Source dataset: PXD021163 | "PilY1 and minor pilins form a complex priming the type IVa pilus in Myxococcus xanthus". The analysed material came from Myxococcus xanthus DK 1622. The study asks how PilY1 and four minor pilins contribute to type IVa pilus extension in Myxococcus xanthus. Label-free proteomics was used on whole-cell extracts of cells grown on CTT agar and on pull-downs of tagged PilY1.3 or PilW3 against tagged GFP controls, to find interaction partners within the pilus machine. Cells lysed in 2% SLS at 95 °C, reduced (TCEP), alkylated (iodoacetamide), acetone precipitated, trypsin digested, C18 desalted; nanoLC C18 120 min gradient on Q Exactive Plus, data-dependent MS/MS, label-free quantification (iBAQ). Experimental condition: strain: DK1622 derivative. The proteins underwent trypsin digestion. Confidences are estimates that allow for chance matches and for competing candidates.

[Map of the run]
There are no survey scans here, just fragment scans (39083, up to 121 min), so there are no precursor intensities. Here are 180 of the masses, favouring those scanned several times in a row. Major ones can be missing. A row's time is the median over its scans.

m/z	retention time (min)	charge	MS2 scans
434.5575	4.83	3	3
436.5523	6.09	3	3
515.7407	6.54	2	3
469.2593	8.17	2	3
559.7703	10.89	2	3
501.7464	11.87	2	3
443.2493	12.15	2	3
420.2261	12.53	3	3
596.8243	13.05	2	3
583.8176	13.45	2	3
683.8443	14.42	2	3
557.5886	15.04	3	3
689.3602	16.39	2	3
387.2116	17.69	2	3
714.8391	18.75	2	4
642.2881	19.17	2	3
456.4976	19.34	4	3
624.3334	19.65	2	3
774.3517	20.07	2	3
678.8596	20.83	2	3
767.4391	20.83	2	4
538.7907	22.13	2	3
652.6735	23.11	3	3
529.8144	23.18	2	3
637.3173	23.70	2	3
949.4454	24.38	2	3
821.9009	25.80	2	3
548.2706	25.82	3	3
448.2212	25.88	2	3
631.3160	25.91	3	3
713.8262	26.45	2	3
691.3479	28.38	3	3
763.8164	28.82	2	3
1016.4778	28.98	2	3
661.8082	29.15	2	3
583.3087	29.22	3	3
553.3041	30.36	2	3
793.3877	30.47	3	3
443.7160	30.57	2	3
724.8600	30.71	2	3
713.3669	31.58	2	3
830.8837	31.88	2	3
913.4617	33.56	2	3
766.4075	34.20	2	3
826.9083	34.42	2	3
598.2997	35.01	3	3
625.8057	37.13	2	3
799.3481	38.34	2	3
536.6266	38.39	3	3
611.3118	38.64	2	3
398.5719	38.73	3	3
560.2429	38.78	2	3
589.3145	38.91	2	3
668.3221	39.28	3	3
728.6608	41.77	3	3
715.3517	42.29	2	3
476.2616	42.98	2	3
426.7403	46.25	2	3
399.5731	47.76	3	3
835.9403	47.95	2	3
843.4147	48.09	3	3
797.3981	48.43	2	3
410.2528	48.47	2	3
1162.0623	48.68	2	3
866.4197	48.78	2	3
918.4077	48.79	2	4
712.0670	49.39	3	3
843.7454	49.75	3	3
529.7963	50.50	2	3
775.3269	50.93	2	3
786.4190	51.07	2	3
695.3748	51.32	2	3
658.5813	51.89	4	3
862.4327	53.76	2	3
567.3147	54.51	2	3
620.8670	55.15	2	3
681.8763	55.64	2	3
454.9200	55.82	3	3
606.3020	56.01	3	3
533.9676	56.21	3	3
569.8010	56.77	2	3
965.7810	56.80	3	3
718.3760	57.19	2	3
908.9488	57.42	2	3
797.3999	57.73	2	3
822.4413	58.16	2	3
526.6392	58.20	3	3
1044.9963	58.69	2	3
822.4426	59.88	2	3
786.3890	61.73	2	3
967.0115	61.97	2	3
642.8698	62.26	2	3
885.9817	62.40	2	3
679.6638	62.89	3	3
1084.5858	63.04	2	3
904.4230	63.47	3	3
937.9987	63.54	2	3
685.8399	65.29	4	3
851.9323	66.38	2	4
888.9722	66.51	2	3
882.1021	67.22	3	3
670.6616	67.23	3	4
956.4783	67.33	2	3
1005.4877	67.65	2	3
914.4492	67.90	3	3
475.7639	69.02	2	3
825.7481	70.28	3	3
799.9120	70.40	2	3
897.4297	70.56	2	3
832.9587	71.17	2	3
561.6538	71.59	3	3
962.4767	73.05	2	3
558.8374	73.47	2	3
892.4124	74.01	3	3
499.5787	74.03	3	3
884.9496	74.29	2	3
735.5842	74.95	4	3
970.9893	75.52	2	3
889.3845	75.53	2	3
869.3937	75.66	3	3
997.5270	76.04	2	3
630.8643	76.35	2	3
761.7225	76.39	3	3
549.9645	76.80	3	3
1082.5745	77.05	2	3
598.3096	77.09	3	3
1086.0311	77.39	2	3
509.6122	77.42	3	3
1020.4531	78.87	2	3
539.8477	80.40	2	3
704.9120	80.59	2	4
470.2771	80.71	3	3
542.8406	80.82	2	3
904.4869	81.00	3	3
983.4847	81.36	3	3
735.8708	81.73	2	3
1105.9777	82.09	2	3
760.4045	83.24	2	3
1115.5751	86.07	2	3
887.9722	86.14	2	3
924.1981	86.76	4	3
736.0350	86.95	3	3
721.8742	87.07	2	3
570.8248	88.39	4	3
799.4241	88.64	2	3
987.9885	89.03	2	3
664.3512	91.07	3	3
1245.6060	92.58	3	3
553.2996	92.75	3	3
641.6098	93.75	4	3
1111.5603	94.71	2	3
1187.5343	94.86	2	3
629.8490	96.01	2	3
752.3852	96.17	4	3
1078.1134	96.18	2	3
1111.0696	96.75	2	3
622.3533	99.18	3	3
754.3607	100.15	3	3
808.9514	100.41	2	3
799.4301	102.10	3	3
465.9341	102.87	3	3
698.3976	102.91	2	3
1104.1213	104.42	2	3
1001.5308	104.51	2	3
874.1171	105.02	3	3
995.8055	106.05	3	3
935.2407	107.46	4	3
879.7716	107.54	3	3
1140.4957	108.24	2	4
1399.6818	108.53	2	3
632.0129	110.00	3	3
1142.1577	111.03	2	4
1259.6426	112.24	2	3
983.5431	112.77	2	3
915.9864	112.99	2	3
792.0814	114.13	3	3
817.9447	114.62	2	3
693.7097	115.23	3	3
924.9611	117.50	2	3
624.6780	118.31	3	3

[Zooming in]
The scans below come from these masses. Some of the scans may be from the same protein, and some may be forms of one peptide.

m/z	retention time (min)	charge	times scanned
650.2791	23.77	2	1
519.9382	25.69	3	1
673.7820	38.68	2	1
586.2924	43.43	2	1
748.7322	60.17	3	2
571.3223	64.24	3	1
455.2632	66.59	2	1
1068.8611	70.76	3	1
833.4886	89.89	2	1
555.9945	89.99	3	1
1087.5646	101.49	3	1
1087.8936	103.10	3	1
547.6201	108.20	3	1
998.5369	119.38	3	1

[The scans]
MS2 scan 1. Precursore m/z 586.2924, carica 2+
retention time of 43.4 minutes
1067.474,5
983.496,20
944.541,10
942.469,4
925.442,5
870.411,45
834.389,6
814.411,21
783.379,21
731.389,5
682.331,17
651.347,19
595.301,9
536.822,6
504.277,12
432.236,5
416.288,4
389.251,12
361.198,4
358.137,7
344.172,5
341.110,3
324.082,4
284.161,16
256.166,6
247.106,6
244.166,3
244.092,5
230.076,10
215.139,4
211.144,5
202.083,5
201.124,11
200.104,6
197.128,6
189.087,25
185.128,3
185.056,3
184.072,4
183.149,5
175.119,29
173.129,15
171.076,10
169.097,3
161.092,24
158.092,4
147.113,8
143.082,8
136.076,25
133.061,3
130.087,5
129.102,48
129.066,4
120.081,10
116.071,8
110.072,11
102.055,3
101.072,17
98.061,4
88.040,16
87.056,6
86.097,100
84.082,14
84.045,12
Peptide matches:
1) TSLSTSYAWR (prob. 99%)
Source protein: Cell division protein PomZ (pomZ, Q1DEM0)
Fragment matches: 86.097 [imm L/I] | 136.076 [imm Y] | 158.092 [y1-NH3] | 161.092 [a2] | 171.076 [b2-H2O] | 173.129 [int SL-CO] | 175.119 [y1] | 189.087 [b2] | 201.124 [int SL] | 284.161 [b3-H2O] | 344.172 [y2-NH3] | 361.198 [y2] | 432.236 [y3] | 595.301 [y4] | 682.331 [y5] | 783.379 [y6] | 870.411 [y7] | 983.496 [y8]
Likely interfering peptide: NDQYFDTLR, 2+, precursor 586.27. Ions: 230.076 [b2] | 358.137 [b3] | 389.251 [y3] | 504.277 [y4] | 651.347 [y5] | 814.411 [y6] | 942.469 [y7]

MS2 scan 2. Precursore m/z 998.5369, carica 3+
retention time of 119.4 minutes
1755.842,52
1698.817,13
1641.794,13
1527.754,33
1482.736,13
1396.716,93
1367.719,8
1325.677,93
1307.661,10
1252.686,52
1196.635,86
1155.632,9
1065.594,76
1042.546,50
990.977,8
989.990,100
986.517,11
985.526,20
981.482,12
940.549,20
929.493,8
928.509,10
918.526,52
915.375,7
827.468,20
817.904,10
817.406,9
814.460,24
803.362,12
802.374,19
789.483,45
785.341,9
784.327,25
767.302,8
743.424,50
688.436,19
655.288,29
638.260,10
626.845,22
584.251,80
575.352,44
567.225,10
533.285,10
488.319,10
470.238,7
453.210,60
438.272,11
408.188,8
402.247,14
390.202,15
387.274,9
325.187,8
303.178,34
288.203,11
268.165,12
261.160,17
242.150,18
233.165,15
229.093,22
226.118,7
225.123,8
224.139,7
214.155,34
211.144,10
Peptide matches:
1) FLELGPVALPVFTQNDPLGGNAPLMVGAR (prob. 99%)
Source protein: Cell division protein FtsK (MXAN_5187, Q1D1Y3)
Fragment matches: 229.093 [int GGN] | 233.165 [a2] | 261.160 [b2] | 268.165 [int LGP] | 303.178 [y3] | 325.187 [int GPVA] | 390.202 [b3] | 402.247 [y4] | 533.285 [y5] | 626.845 [y13(2+)] | 743.424 [y7] | 814.460 [y8] | 827.468 [b8] | 928.509 [y9] | 940.549 [b9] | 985.526 [y10] | 1042.546 [y11] | 1155.632 [y12] | 1252.686 [y13] | 1367.719 [y14]

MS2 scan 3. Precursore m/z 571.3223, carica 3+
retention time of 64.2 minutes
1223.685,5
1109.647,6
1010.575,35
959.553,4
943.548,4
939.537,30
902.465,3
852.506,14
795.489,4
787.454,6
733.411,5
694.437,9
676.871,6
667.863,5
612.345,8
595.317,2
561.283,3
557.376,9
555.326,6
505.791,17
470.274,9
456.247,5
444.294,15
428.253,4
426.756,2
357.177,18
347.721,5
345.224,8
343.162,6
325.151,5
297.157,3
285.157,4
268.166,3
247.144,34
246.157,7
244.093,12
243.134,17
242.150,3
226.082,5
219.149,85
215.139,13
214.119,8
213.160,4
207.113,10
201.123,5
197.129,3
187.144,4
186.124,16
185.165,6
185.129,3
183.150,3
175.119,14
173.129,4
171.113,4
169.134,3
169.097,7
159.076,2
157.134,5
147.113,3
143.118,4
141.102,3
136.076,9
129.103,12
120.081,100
Peptide matches:
1) FVLENVASGTHIVVAR (prob. 99%)
Source protein: Lipoprotein (MXAN_2160, Q1DAE0)
Fragment matches: 120.081 [imm F] | 143.118 [int VA-CO] | 159.076 [int AS] | 171.113 [int VA] | 175.119 [y1] | 185.165 [int VL-CO] | 186.124 [int NV-CO] | 213.160 [int VL] | 214.119 [int NV] | 215.139 [int LE-CO] | 219.149 [a2] | 226.082 [int EN-H2O] | 243.134 [int LE] | 244.093 [int EN] | 246.157 [y2] | 247.144 [b2] | 285.157 [int NVA] | 325.151 [int ENV-H2O] | 343.162 [int ENV] | 345.224 [y3] | 347.721 [y6(2+)] | 357.177 [int LEN] | 426.756 [y8(2+)] | 444.294 [y4] | 456.247 [int VLEN] | 470.274 [y9(2+)] | 505.791 [y10(2+)] | 555.326 [y11(2+)] | 557.376 [y5] | 612.345 [y12(2+)] | 667.863 [y13-H2O(2+)] | 676.871 [y13(2+)] | 694.437 [y6] | 733.411 [y14(2+)] | 795.489 [y7] | 852.506 [y8] | 939.537 [y9] | 1010.575 [y10] | 1109.647 [y11] | 1223.685 [y12]

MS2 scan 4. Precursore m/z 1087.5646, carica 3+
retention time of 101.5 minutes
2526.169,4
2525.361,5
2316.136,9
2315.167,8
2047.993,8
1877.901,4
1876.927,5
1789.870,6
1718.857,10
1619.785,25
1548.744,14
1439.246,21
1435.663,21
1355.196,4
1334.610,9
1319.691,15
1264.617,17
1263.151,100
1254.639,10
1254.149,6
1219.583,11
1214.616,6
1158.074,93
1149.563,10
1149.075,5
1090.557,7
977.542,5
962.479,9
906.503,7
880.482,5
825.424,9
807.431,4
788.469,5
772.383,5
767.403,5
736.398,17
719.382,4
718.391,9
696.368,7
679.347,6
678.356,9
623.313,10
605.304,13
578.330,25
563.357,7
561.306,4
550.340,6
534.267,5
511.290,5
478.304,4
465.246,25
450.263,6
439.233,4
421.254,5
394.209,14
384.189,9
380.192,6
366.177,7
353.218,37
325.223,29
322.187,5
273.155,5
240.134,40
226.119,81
Peptide matches:
1) SAPQPAAIPLPGLGNSAVALTDEQHFQEVFR (prob. 99%)
Source protein: Cell division protein FtsK (MXAN_5187, Q1D1Y3)
Fragment matches: 226.119 [int PQ] | 240.134 [int PAA] | 322.187 [y2] | 353.218 [int PAAI] | 366.177 [b4-H2O] | 384.189 [b4] | 394.209 [int APQP] | 421.254 [y3] | 439.233 [int PGLGN] | 465.246 [int PQPAA] | 478.304 [int PLPGL] | 534.267 [b6-H2O] | 563.357 [int PAAIPL] | 578.330 [int PQPAAI] | 605.304 [b7-H2O] | 623.313 [b7] | 678.356 [y5] | 718.391 [b8-H2O] | 719.382 [b8-NH3] | 736.398 [b8] | 825.424 [y6] | 962.479 [y7] | 1090.557 [y8] | 1149.075 [y21-H2O(2+)] | 1149.563 [y21-NH3(2+)] | 1158.074 [y21(2+)] | 1214.616 [y22(2+)] | 1219.583 [y9] | 1254.149 [y23-H2O(2+)] | 1254.639 [y23-NH3(2+)] | 1263.151 [y23(2+)] | 1319.691 [y24(2+)] | 1334.610 [y10] | 1355.196 [y25(2+)] | 1435.663 [y11] | 1439.246 [y27(2+)] | 1548.744 [y12] | 1619.785 [y13] | 1718.857 [y14] | 1789.870 [y15] | 1876.927 [y16] | 2047.993 [y18] | 2315.167 [y21]

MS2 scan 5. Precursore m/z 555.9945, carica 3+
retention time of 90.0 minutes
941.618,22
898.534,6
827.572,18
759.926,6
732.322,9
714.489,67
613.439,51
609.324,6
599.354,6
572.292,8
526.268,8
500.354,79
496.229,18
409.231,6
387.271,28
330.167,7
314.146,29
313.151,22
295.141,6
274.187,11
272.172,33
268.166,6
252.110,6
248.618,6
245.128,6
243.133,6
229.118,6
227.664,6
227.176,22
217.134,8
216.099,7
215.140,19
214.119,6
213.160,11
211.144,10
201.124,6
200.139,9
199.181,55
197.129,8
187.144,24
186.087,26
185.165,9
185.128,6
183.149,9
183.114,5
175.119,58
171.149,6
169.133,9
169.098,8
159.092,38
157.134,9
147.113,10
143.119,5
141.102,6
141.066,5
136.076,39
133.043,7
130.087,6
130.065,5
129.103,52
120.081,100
Peptide matches:
1) ANQPSQVNLTLLLVR (prob. 99%)
Source protein: Lipoprotein (MXAN_2160, Q1DAE0)
Fragment matches: 175.119 [y1] | 186.087 [b2] | 274.187 [y2] | 295.141 [int QPS-H2O] | 313.151 [int QPS] | 314.146 [b3] | 387.271 [y3] | 500.354 [y4] | 613.439 [y5] | 714.489 [y6] | 827.572 [y7] | 941.618 [y8]

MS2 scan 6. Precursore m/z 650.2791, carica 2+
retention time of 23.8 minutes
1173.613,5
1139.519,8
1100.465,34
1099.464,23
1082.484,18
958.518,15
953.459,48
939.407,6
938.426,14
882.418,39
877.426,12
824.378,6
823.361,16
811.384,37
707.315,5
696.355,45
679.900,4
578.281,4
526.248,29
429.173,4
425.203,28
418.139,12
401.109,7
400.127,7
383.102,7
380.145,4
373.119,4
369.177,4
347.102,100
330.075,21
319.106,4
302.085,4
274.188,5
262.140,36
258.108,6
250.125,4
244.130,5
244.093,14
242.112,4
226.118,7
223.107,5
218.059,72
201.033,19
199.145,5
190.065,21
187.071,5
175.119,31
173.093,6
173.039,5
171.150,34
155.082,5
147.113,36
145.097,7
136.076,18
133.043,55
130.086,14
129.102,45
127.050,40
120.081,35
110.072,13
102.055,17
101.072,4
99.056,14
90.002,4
Peptide matches:
1) C[+57.0215]GEAADGLTYDK (prob. 99%)
Source protein: Cell division protein FtsK (MXAN_5187, Q1D1Y3)
Fragment matches: 102.055 [imm E] | 129.102 [y1-H2O] | 130.086 [y1-NH3] | 133.043 [a1] | 136.076 [imm Y] | 147.113 [y1] | 187.071 [int GE] | 190.065 [a2] | 218.059 [b2] | 244.093 [int ADG] | 244.130 [y2-H2O] | 258.108 [int GEA] | 262.140 [y2] | 319.106 [a3] | 347.102 [b3] | 380.145 [int TYD] | 400.127 [b4-H2O] | 418.139 [b4] | 425.203 [y3] | 526.248 [y4] | 696.355 [y6] | 811.384 [y7] | 882.418 [y8] | 953.459 [y9] | 1139.519 [y11]

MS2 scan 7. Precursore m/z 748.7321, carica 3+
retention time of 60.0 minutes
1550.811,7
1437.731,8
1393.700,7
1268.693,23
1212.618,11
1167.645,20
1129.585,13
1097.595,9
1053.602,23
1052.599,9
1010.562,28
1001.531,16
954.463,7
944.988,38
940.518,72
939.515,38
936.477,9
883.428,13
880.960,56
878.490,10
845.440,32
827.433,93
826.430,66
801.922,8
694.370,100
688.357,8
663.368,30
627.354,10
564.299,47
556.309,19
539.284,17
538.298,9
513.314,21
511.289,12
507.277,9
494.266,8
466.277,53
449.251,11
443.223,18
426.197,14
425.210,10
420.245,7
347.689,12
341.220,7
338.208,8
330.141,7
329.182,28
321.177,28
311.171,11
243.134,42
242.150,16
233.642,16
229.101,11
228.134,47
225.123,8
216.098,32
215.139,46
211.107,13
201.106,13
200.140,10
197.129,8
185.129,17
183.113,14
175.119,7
Peptide matches:
1) ELLQASARPPTSDAIPMPPPR (prob. 99%)
Source protein: Cell division protein FtsK (MXAN_5187, Q1D1Y3)
Fragment matches: 175.119 [y1] | 215.139 [a2] | 225.123 [b2-H2O] | 233.642 [y4(2+)] | 243.134 [b2] | 338.208 [b3-H2O] | 347.689 [y6(2+)] | 449.251 [y4-NH3] | 466.277 [y4] | 688.357 [y13(2+)] | 694.370 [y6] | 801.922 [y15(2+)] | 845.440 [y16(2+)] | 878.490 [y8] | 880.960 [y17(2+)] | 936.477 [y18-NH3(2+)] | 944.988 [y18(2+)] | 1001.531 [y19(2+)] | 1437.731 [b14] | 1550.811 [b15]
Likely interfering peptide: LNTNLIYVGSVSSK, 2+, precursor 747.91. Ions: 228.134 [b2] | 321.177 [y3] | 329.182 [b3] | 420.245 [y4] | 443.223 [b4] | 507.277 [y5] | 556.309 [b5] | 564.299 [y6] | 663.368 [y7] | 826.430 [y8] | 939.515 [y9] | 1052.599 [y10]

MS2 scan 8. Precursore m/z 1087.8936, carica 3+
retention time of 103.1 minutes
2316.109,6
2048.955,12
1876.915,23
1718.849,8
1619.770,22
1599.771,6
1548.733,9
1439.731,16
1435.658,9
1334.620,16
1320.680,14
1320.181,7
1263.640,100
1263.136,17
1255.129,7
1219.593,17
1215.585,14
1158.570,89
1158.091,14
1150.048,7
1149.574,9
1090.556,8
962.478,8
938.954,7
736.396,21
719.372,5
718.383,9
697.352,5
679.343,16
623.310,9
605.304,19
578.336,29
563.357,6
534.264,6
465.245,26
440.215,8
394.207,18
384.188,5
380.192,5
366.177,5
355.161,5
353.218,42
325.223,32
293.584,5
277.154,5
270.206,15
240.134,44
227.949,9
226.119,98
Compared with scan 4, the neutral mass is about 0.99 Da heavier. Recurring here: that scan's y8, y9, y10, y11, y12, y13, y14 and y16. Shifted by that mass, divided by the ion's charge: that scan's y18 to 2048.955, y21 to 2316.109, y21(2+) to 1158.570, y23(2+) to 1263.640, y24(2+) to 1320.181.
Peptide matches:
1) SAPQPAAIPLPGLGN[+0.9840]SAVALTDEQHFQEVFR (prob. 85%)
Source protein: Cell division protein FtsK (MXAN_5187, Q1D1Y3)
Fragment matches: 226.119 [int PQ] | 240.134 [int PAA] | 353.218 [int PAAI] | 366.177 [b4-H2O] | 384.188 [b4] | 394.207 [int APQP] | 440.215 [int PGLGN[+0.9840]] | 465.245 [int PQPAA] | 534.264 [b6-H2O] | 563.357 [int PAAIPL] | 605.304 [b7-H2O] | 623.310 [b7] | 718.383 [b8-H2O] | 719.372 [b8-NH3] | 736.396 [b8] | 938.954 [y16(2+)] | 962.478 [y7] | 1090.556 [y8] | 1149.574 [y21-H2O(2+)] | 1150.048 [y21-NH3(2+)] | 1158.570 [y21(2+)] | 1219.593 [y9] | 1255.129 [y23-NH3(2+)] | 1263.640 [y23(2+)] | 1320.181 [y24(2+)] | 1320.680 [y24(2+) isotope] | 1334.620 [y10] | 1435.658 [y11] | 1439.731 [y27(2+)] | 1548.733 [y12] | 1619.770 [y13] | 1718.849 [y14] | 1876.915 [y16] | 2048.955 [y18] | 2316.109 [y21]

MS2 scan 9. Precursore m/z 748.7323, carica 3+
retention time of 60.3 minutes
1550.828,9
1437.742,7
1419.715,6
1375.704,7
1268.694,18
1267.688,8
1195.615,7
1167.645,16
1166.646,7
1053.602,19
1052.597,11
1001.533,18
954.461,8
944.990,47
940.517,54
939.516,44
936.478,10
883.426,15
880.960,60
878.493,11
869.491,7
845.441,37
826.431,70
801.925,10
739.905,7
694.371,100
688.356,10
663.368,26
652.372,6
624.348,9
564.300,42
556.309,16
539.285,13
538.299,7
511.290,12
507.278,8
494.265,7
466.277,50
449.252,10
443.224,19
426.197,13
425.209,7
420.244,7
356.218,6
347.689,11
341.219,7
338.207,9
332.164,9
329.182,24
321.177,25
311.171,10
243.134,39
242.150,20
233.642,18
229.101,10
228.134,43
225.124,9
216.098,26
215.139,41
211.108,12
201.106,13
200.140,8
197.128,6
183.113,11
Same precursor as scan 7 and at about the same time. Recurring here: scan 7's y6(2+), y8, y13(2+), y15(2+), y16(2+), y17(2+), y18(2+) and y19(2+).
Peptide matches:
1) ELLQASARPPTSDAIPMPPPR (prob. 99%)
Source protein: Cell division protein FtsK (MXAN_5187, Q1D1Y3)
Fragment matches: 201.106 [int PM-CO] | 215.139 [a2] | 225.124 [b2-H2O] | 229.101 [int PM] | 233.642 [y4(2+)] | 242.150 [int LQ] | 243.134 [b2] | 338.207 [b3-H2O] | 347.689 [y6(2+)] | 356.218 [b3] | 449.252 [y4-NH3] | 466.277 [y4] | 688.356 [y13(2+)] | 694.371 [y6] | 801.925 [y15(2+)] | 845.441 [y16(2+)] | 869.491 [b8] | 878.493 [y8] | 880.960 [y17(2+)] | 936.478 [y18-NH3(2+)] | 944.990 [y18(2+)] | 1001.533 [y19(2+)] | 1375.704 [y13] | 1419.715 [b14-H2O] | 1437.742 [b14] | 1550.828 [b15]
Likely interfering peptide: LNTNLIYVGSVSSK, 2+, precursor 747.91. Ions: 228.134 [b2] | 321.177 [y3] | 329.182 [b3] | 420.244 [y4] | 443.224 [b4] | 507.278 [y5] | 556.309 [b5] | 564.300 [y6] | 663.368 [y7] | 826.431 [y8] | 939.516 [y9] | 1052.597 [y10] | 1166.646 [y11] | 1267.688 [y12]

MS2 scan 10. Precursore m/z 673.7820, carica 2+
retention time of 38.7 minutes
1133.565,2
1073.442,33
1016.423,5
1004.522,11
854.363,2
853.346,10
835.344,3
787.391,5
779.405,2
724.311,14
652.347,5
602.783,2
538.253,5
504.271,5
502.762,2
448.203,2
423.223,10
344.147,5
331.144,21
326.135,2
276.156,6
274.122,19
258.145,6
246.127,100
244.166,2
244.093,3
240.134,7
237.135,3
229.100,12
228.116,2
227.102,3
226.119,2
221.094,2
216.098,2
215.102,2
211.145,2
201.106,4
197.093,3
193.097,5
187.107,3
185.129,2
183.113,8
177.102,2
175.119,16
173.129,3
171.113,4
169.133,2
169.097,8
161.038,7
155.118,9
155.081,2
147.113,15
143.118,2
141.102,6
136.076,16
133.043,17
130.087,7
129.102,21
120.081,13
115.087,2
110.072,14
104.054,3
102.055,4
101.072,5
Peptide matches:
1) C[+57.0215]LGYEGEDFEK (prob. 99%)
Source protein: Cell division protein PomZ (pomZ, Q1DEM0)
Fragment matches: 102.055 [imm E] | 120.081 [imm F] | 129.102 [y1-H2O] | 130.087 [y1-NH3] | 133.043 [a1] | 136.076 [imm Y] | 143.118 [int LG-CO] | 147.113 [y1] | 171.113 [int LG] | 193.097 [int GY-CO] | 221.094 [int GY] | 246.127 [a2] | 258.145 [y2-H2O] | 274.122 [b2] | 276.156 [y2] | 331.144 [b3] | 423.223 [y3] | 538.253 [y4] | 724.311 [y6] | 835.344 [y7-H2O] | 1016.423 [y8] | 1073.442 [y9]

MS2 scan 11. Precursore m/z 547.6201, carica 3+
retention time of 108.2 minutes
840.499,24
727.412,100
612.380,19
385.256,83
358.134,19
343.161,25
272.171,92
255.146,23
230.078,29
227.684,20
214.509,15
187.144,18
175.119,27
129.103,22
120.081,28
Peptide matches:
1) GANDIQAMIDNILPR (prob. 99%)
Source protein: Cell division protein PomZ (pomZ, Q1DEM0)
Fragment matches: 175.119 [y1] | 230.078 [int ND] | 255.146 [y2-NH3] | 272.171 [y2] | 343.161 [int NDI] | 358.134 [b4] | 385.256 [y3] | 612.380 [y5] | 727.412 [y6] | 840.499 [y7]

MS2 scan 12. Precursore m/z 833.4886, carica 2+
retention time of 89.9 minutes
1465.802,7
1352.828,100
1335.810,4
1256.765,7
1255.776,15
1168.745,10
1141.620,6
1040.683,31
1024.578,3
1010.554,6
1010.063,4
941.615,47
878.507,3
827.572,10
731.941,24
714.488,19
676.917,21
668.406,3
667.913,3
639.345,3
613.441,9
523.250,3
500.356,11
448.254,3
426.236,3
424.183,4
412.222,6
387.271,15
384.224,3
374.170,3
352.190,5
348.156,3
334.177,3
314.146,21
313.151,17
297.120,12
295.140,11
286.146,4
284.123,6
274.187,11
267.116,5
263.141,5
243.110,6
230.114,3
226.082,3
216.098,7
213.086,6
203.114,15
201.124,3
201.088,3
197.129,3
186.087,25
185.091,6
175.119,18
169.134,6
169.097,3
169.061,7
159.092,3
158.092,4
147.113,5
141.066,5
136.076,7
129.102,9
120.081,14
The same neutral mass as scan 5, in a different charge state and at about the same time. Recurring here: scan 5's y1, y2, y3, y4, y5, y6, y7 and y8.
Peptide matches:
1) ANQPSQVNLTLLLVR (prob. 99%)
Source protein: Lipoprotein (MXAN_2160, Q1DAE0)
Fragment matches: 158.092 [a2] | 169.061 [b2-NH3] | 175.119 [y1] | 185.091 [int PS] | 186.087 [b2] | 216.098 [int SQ] | 243.110 [int NQ] | 274.187 [y2] | 295.140 [int QPS-H2O] | 297.120 [b3-NH3] | 313.151 [int QPS] | 314.146 [b3] | 387.271 [y3] | 412.222 [int PSQV] | 500.356 [y4] | 613.441 [y5] | 639.345 [int PSQVNL] | 667.913 [y12-H2O(2+)] | 668.406 [y12-NH3(2+)] | 676.917 [y12(2+)] | 714.488 [y6] | 731.941 [y13-H2O(2+)] | 827.572 [y7] | 941.615 [y8] | 1040.683 [y9] | 1168.745 [y10] | 1255.776 [y11] | 1335.810 [y12-NH3] | 1352.828 [y12]

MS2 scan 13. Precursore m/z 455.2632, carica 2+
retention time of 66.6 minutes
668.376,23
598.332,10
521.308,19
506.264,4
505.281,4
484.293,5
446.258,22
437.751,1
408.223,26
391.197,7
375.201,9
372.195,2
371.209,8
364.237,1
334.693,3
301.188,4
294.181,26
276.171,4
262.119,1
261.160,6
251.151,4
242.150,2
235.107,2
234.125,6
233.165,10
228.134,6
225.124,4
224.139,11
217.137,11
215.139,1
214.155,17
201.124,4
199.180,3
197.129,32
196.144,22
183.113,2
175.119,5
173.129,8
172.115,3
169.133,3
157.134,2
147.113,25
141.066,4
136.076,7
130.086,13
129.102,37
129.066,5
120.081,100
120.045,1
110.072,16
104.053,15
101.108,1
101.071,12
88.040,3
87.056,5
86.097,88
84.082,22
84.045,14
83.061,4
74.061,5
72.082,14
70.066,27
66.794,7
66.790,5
Peptide matches:
1) QLFLNFK (prob. 99%)
Source protein: Cell division protein PomZ (pomZ, Q1DEM0)
Fragment matches: 84.045 [imm Q-NH3] | 84.082 [imm K-NH3] | 86.097 [imm L/I] | 87.056 [imm N] | 101.071 [a1] | 101.108 [imm K] | 120.081 [imm F] | 129.102 [y1-H2O] | 130.086 [y1-NH3] | 147.113 [y1] | 214.155 [a2] | 224.139 [b2-H2O] | 225.124 [b2-NH3] | 228.134 [int LN] | 234.125 [int NF-CO] | 242.150 [b2] | 261.160 [y4(2+)] | 262.119 [int NF] | 276.171 [y2-H2O] | 294.181 [y2] | 334.693 [y5(2+)] | 371.209 [b3-H2O] | 372.195 [b3-NH3] | 375.201 [int FLN] | 391.197 [y3-NH3] | 408.223 [y3] | 446.258 [precursor-H2O(2+)] | 484.293 [b4-H2O] | 521.308 [y4] | 598.332 [b5-H2O] | 668.376 [y5]

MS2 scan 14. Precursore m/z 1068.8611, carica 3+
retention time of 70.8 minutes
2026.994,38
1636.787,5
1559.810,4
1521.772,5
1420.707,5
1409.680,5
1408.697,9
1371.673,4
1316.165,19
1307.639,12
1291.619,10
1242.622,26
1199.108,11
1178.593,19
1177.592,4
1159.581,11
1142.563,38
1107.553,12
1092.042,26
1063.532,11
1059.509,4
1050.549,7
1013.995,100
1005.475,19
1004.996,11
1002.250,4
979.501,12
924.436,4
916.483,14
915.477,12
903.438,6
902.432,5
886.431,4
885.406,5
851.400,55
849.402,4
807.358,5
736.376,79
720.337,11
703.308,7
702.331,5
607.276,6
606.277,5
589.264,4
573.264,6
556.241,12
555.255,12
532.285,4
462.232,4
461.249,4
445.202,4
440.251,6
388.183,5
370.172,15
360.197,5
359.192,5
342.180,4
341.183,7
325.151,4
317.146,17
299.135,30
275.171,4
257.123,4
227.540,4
Peptide matches:
1) TNTAGQFSLTGVPTGSYTLEAQKDGFATGQR selected as M+1 (prob. 99%)
Source protein: Lipoprotein (MXAN_2160, Q1DAE0)
Fragment matches: 257.123 [int AGQ] | 299.135 [b3-H2O] | 317.146 [b3] | 359.192 [int SLTG] | 360.197 [y3] | 370.172 [b4-H2O] | 388.183 [b4] | 445.202 [b5] | 461.249 [y4] | 532.285 [y5] | 555.255 [b6-H2O] | 556.241 [b6-NH3] | 573.264 [b6] | 607.276 [int PTGSYT] | 702.331 [b7-H2O] | 703.308 [b7-NH3] | 720.337 [b7] | 736.376 [y7] | 807.358 [b8] | 851.400 [y8] | 886.431 [y16(2+)] | 902.432 [b9-H2O] | 903.438 [b9-H2O isotope] | 979.501 [y9] | 1004.996 [y19-H2O(2+)] | 1005.475 [y19-NH3(2+)] | 1013.995 [y19(2+)] | 1063.532 [y20(2+)] | 1092.042 [y21(2+)] | 1107.553 [y10] | 1142.563 [y22(2+)] | 1159.581 [b12-H2O] | 1177.592 [b12] | 1178.593 [y11] | 1199.108 [y23(2+)] | 1242.622 [y24(2+)] | 1307.639 [y12] | 1316.165 [y25(2+)] | 1371.673 [y26-NH3(2+)] | 1408.697 [y27(2+)] | 1420.707 [y13] | 1521.772 [y14] | 2026.994 [y19]

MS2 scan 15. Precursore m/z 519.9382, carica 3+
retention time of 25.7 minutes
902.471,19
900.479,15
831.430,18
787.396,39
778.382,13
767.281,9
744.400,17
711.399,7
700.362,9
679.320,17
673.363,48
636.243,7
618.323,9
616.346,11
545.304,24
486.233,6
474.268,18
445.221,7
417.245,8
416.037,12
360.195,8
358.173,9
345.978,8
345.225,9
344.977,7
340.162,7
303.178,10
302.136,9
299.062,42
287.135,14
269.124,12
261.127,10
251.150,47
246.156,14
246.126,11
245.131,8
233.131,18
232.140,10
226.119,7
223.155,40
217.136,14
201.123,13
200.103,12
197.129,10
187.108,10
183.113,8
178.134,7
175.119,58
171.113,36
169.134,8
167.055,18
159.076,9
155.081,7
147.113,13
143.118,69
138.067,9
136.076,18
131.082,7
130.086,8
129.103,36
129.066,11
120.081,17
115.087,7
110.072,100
Peptide matches:
1) AVAGASAQASAGAAEVAR (prob. 99%)
Source protein: Cell division protein FtsK (MXAN_5187, Q1D1Y3)
Fragment matches: 143.118 [a2] | 171.113 [b2] | 175.119 [y1] | 200.103 [int AGA] | 246.156 [y2] | 269.124 [int SAQ-H2O] | 287.135 [int SAQ] | 345.225 [y3] | 358.173 [int ASAQ] | 474.268 [y4] | 545.304 [y5] | 616.346 [y6] | 673.363 [y7] | 744.400 [y8] | 831.430 [y9] | 902.471 [y10]

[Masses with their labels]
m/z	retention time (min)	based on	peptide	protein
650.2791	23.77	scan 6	C[+57.0215]GEAADGLTYDK	Cell division protein FtsK (Q1D1Y3)
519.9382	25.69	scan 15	AVAGASAQASAGAAEVAR	Cell division protein FtsK (Q1D1Y3)
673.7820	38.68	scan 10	C[+57.0215]LGYEGEDFEK	pomZ
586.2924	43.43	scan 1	TSLSTSYAWR	pomZ
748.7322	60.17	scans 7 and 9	ELLQASARPPTSDAIPMPPPR	Cell division protein FtsK (Q1D1Y3)
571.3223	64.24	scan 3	FVLENVASGTHIVVAR	Lipoprotein (Q1DAE0)
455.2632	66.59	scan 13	QLFLNFK	pomZ
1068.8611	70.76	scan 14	TNTAGQFSLTGVPTGSYTLEAQKDGFATGQR selected as M+1	Lipoprotein (Q1DAE0)
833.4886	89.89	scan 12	ANQPSQVNLTLLLVR	Lipoprotein (Q1DAE0)
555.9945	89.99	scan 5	ANQPSQVNLTLLLVR	Lipoprotein (Q1DAE0)
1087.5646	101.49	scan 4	SAPQPAAIPLPGLGNSAVALTDEQHFQEVFR	Cell division protein FtsK (Q1D1Y3)
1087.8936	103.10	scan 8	SAPQPAAIPLPGLGN[+0.9840]SAVALTDEQHFQEVFR	Cell division protein FtsK (Q1D1Y3)
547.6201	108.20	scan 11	GANDIQAMIDNILPR	pomZ
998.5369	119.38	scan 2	FLELGPVALPVFTQNDPLGGNAPLMVGAR	Cell division protein FtsK (Q1D1Y3)

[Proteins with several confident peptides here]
- Scans 1, 10, 11 and 13: 4 peptides of Cell division protein PomZ (pomZ, Q1DEM0). These scans cover residues 55-61, 67-76, 98-108 and 288-302 of its 319 residues.
- Scans 2, 4, 6, 7, 8, 9 and 15: 5 peptides of Cell division protein FtsK (MXAN_5187, Q1D1Y3). These scans cover residues 78-95, 303-331, 630-681 and 690-701 of its 742 residues.
- Scans 3, 5, 12 and 14: 3 peptides of Lipoprotein (MXAN_2160, Q1DAE0). These scans cover residues 126-141, 318-332 and 525-555 of its 988 residues.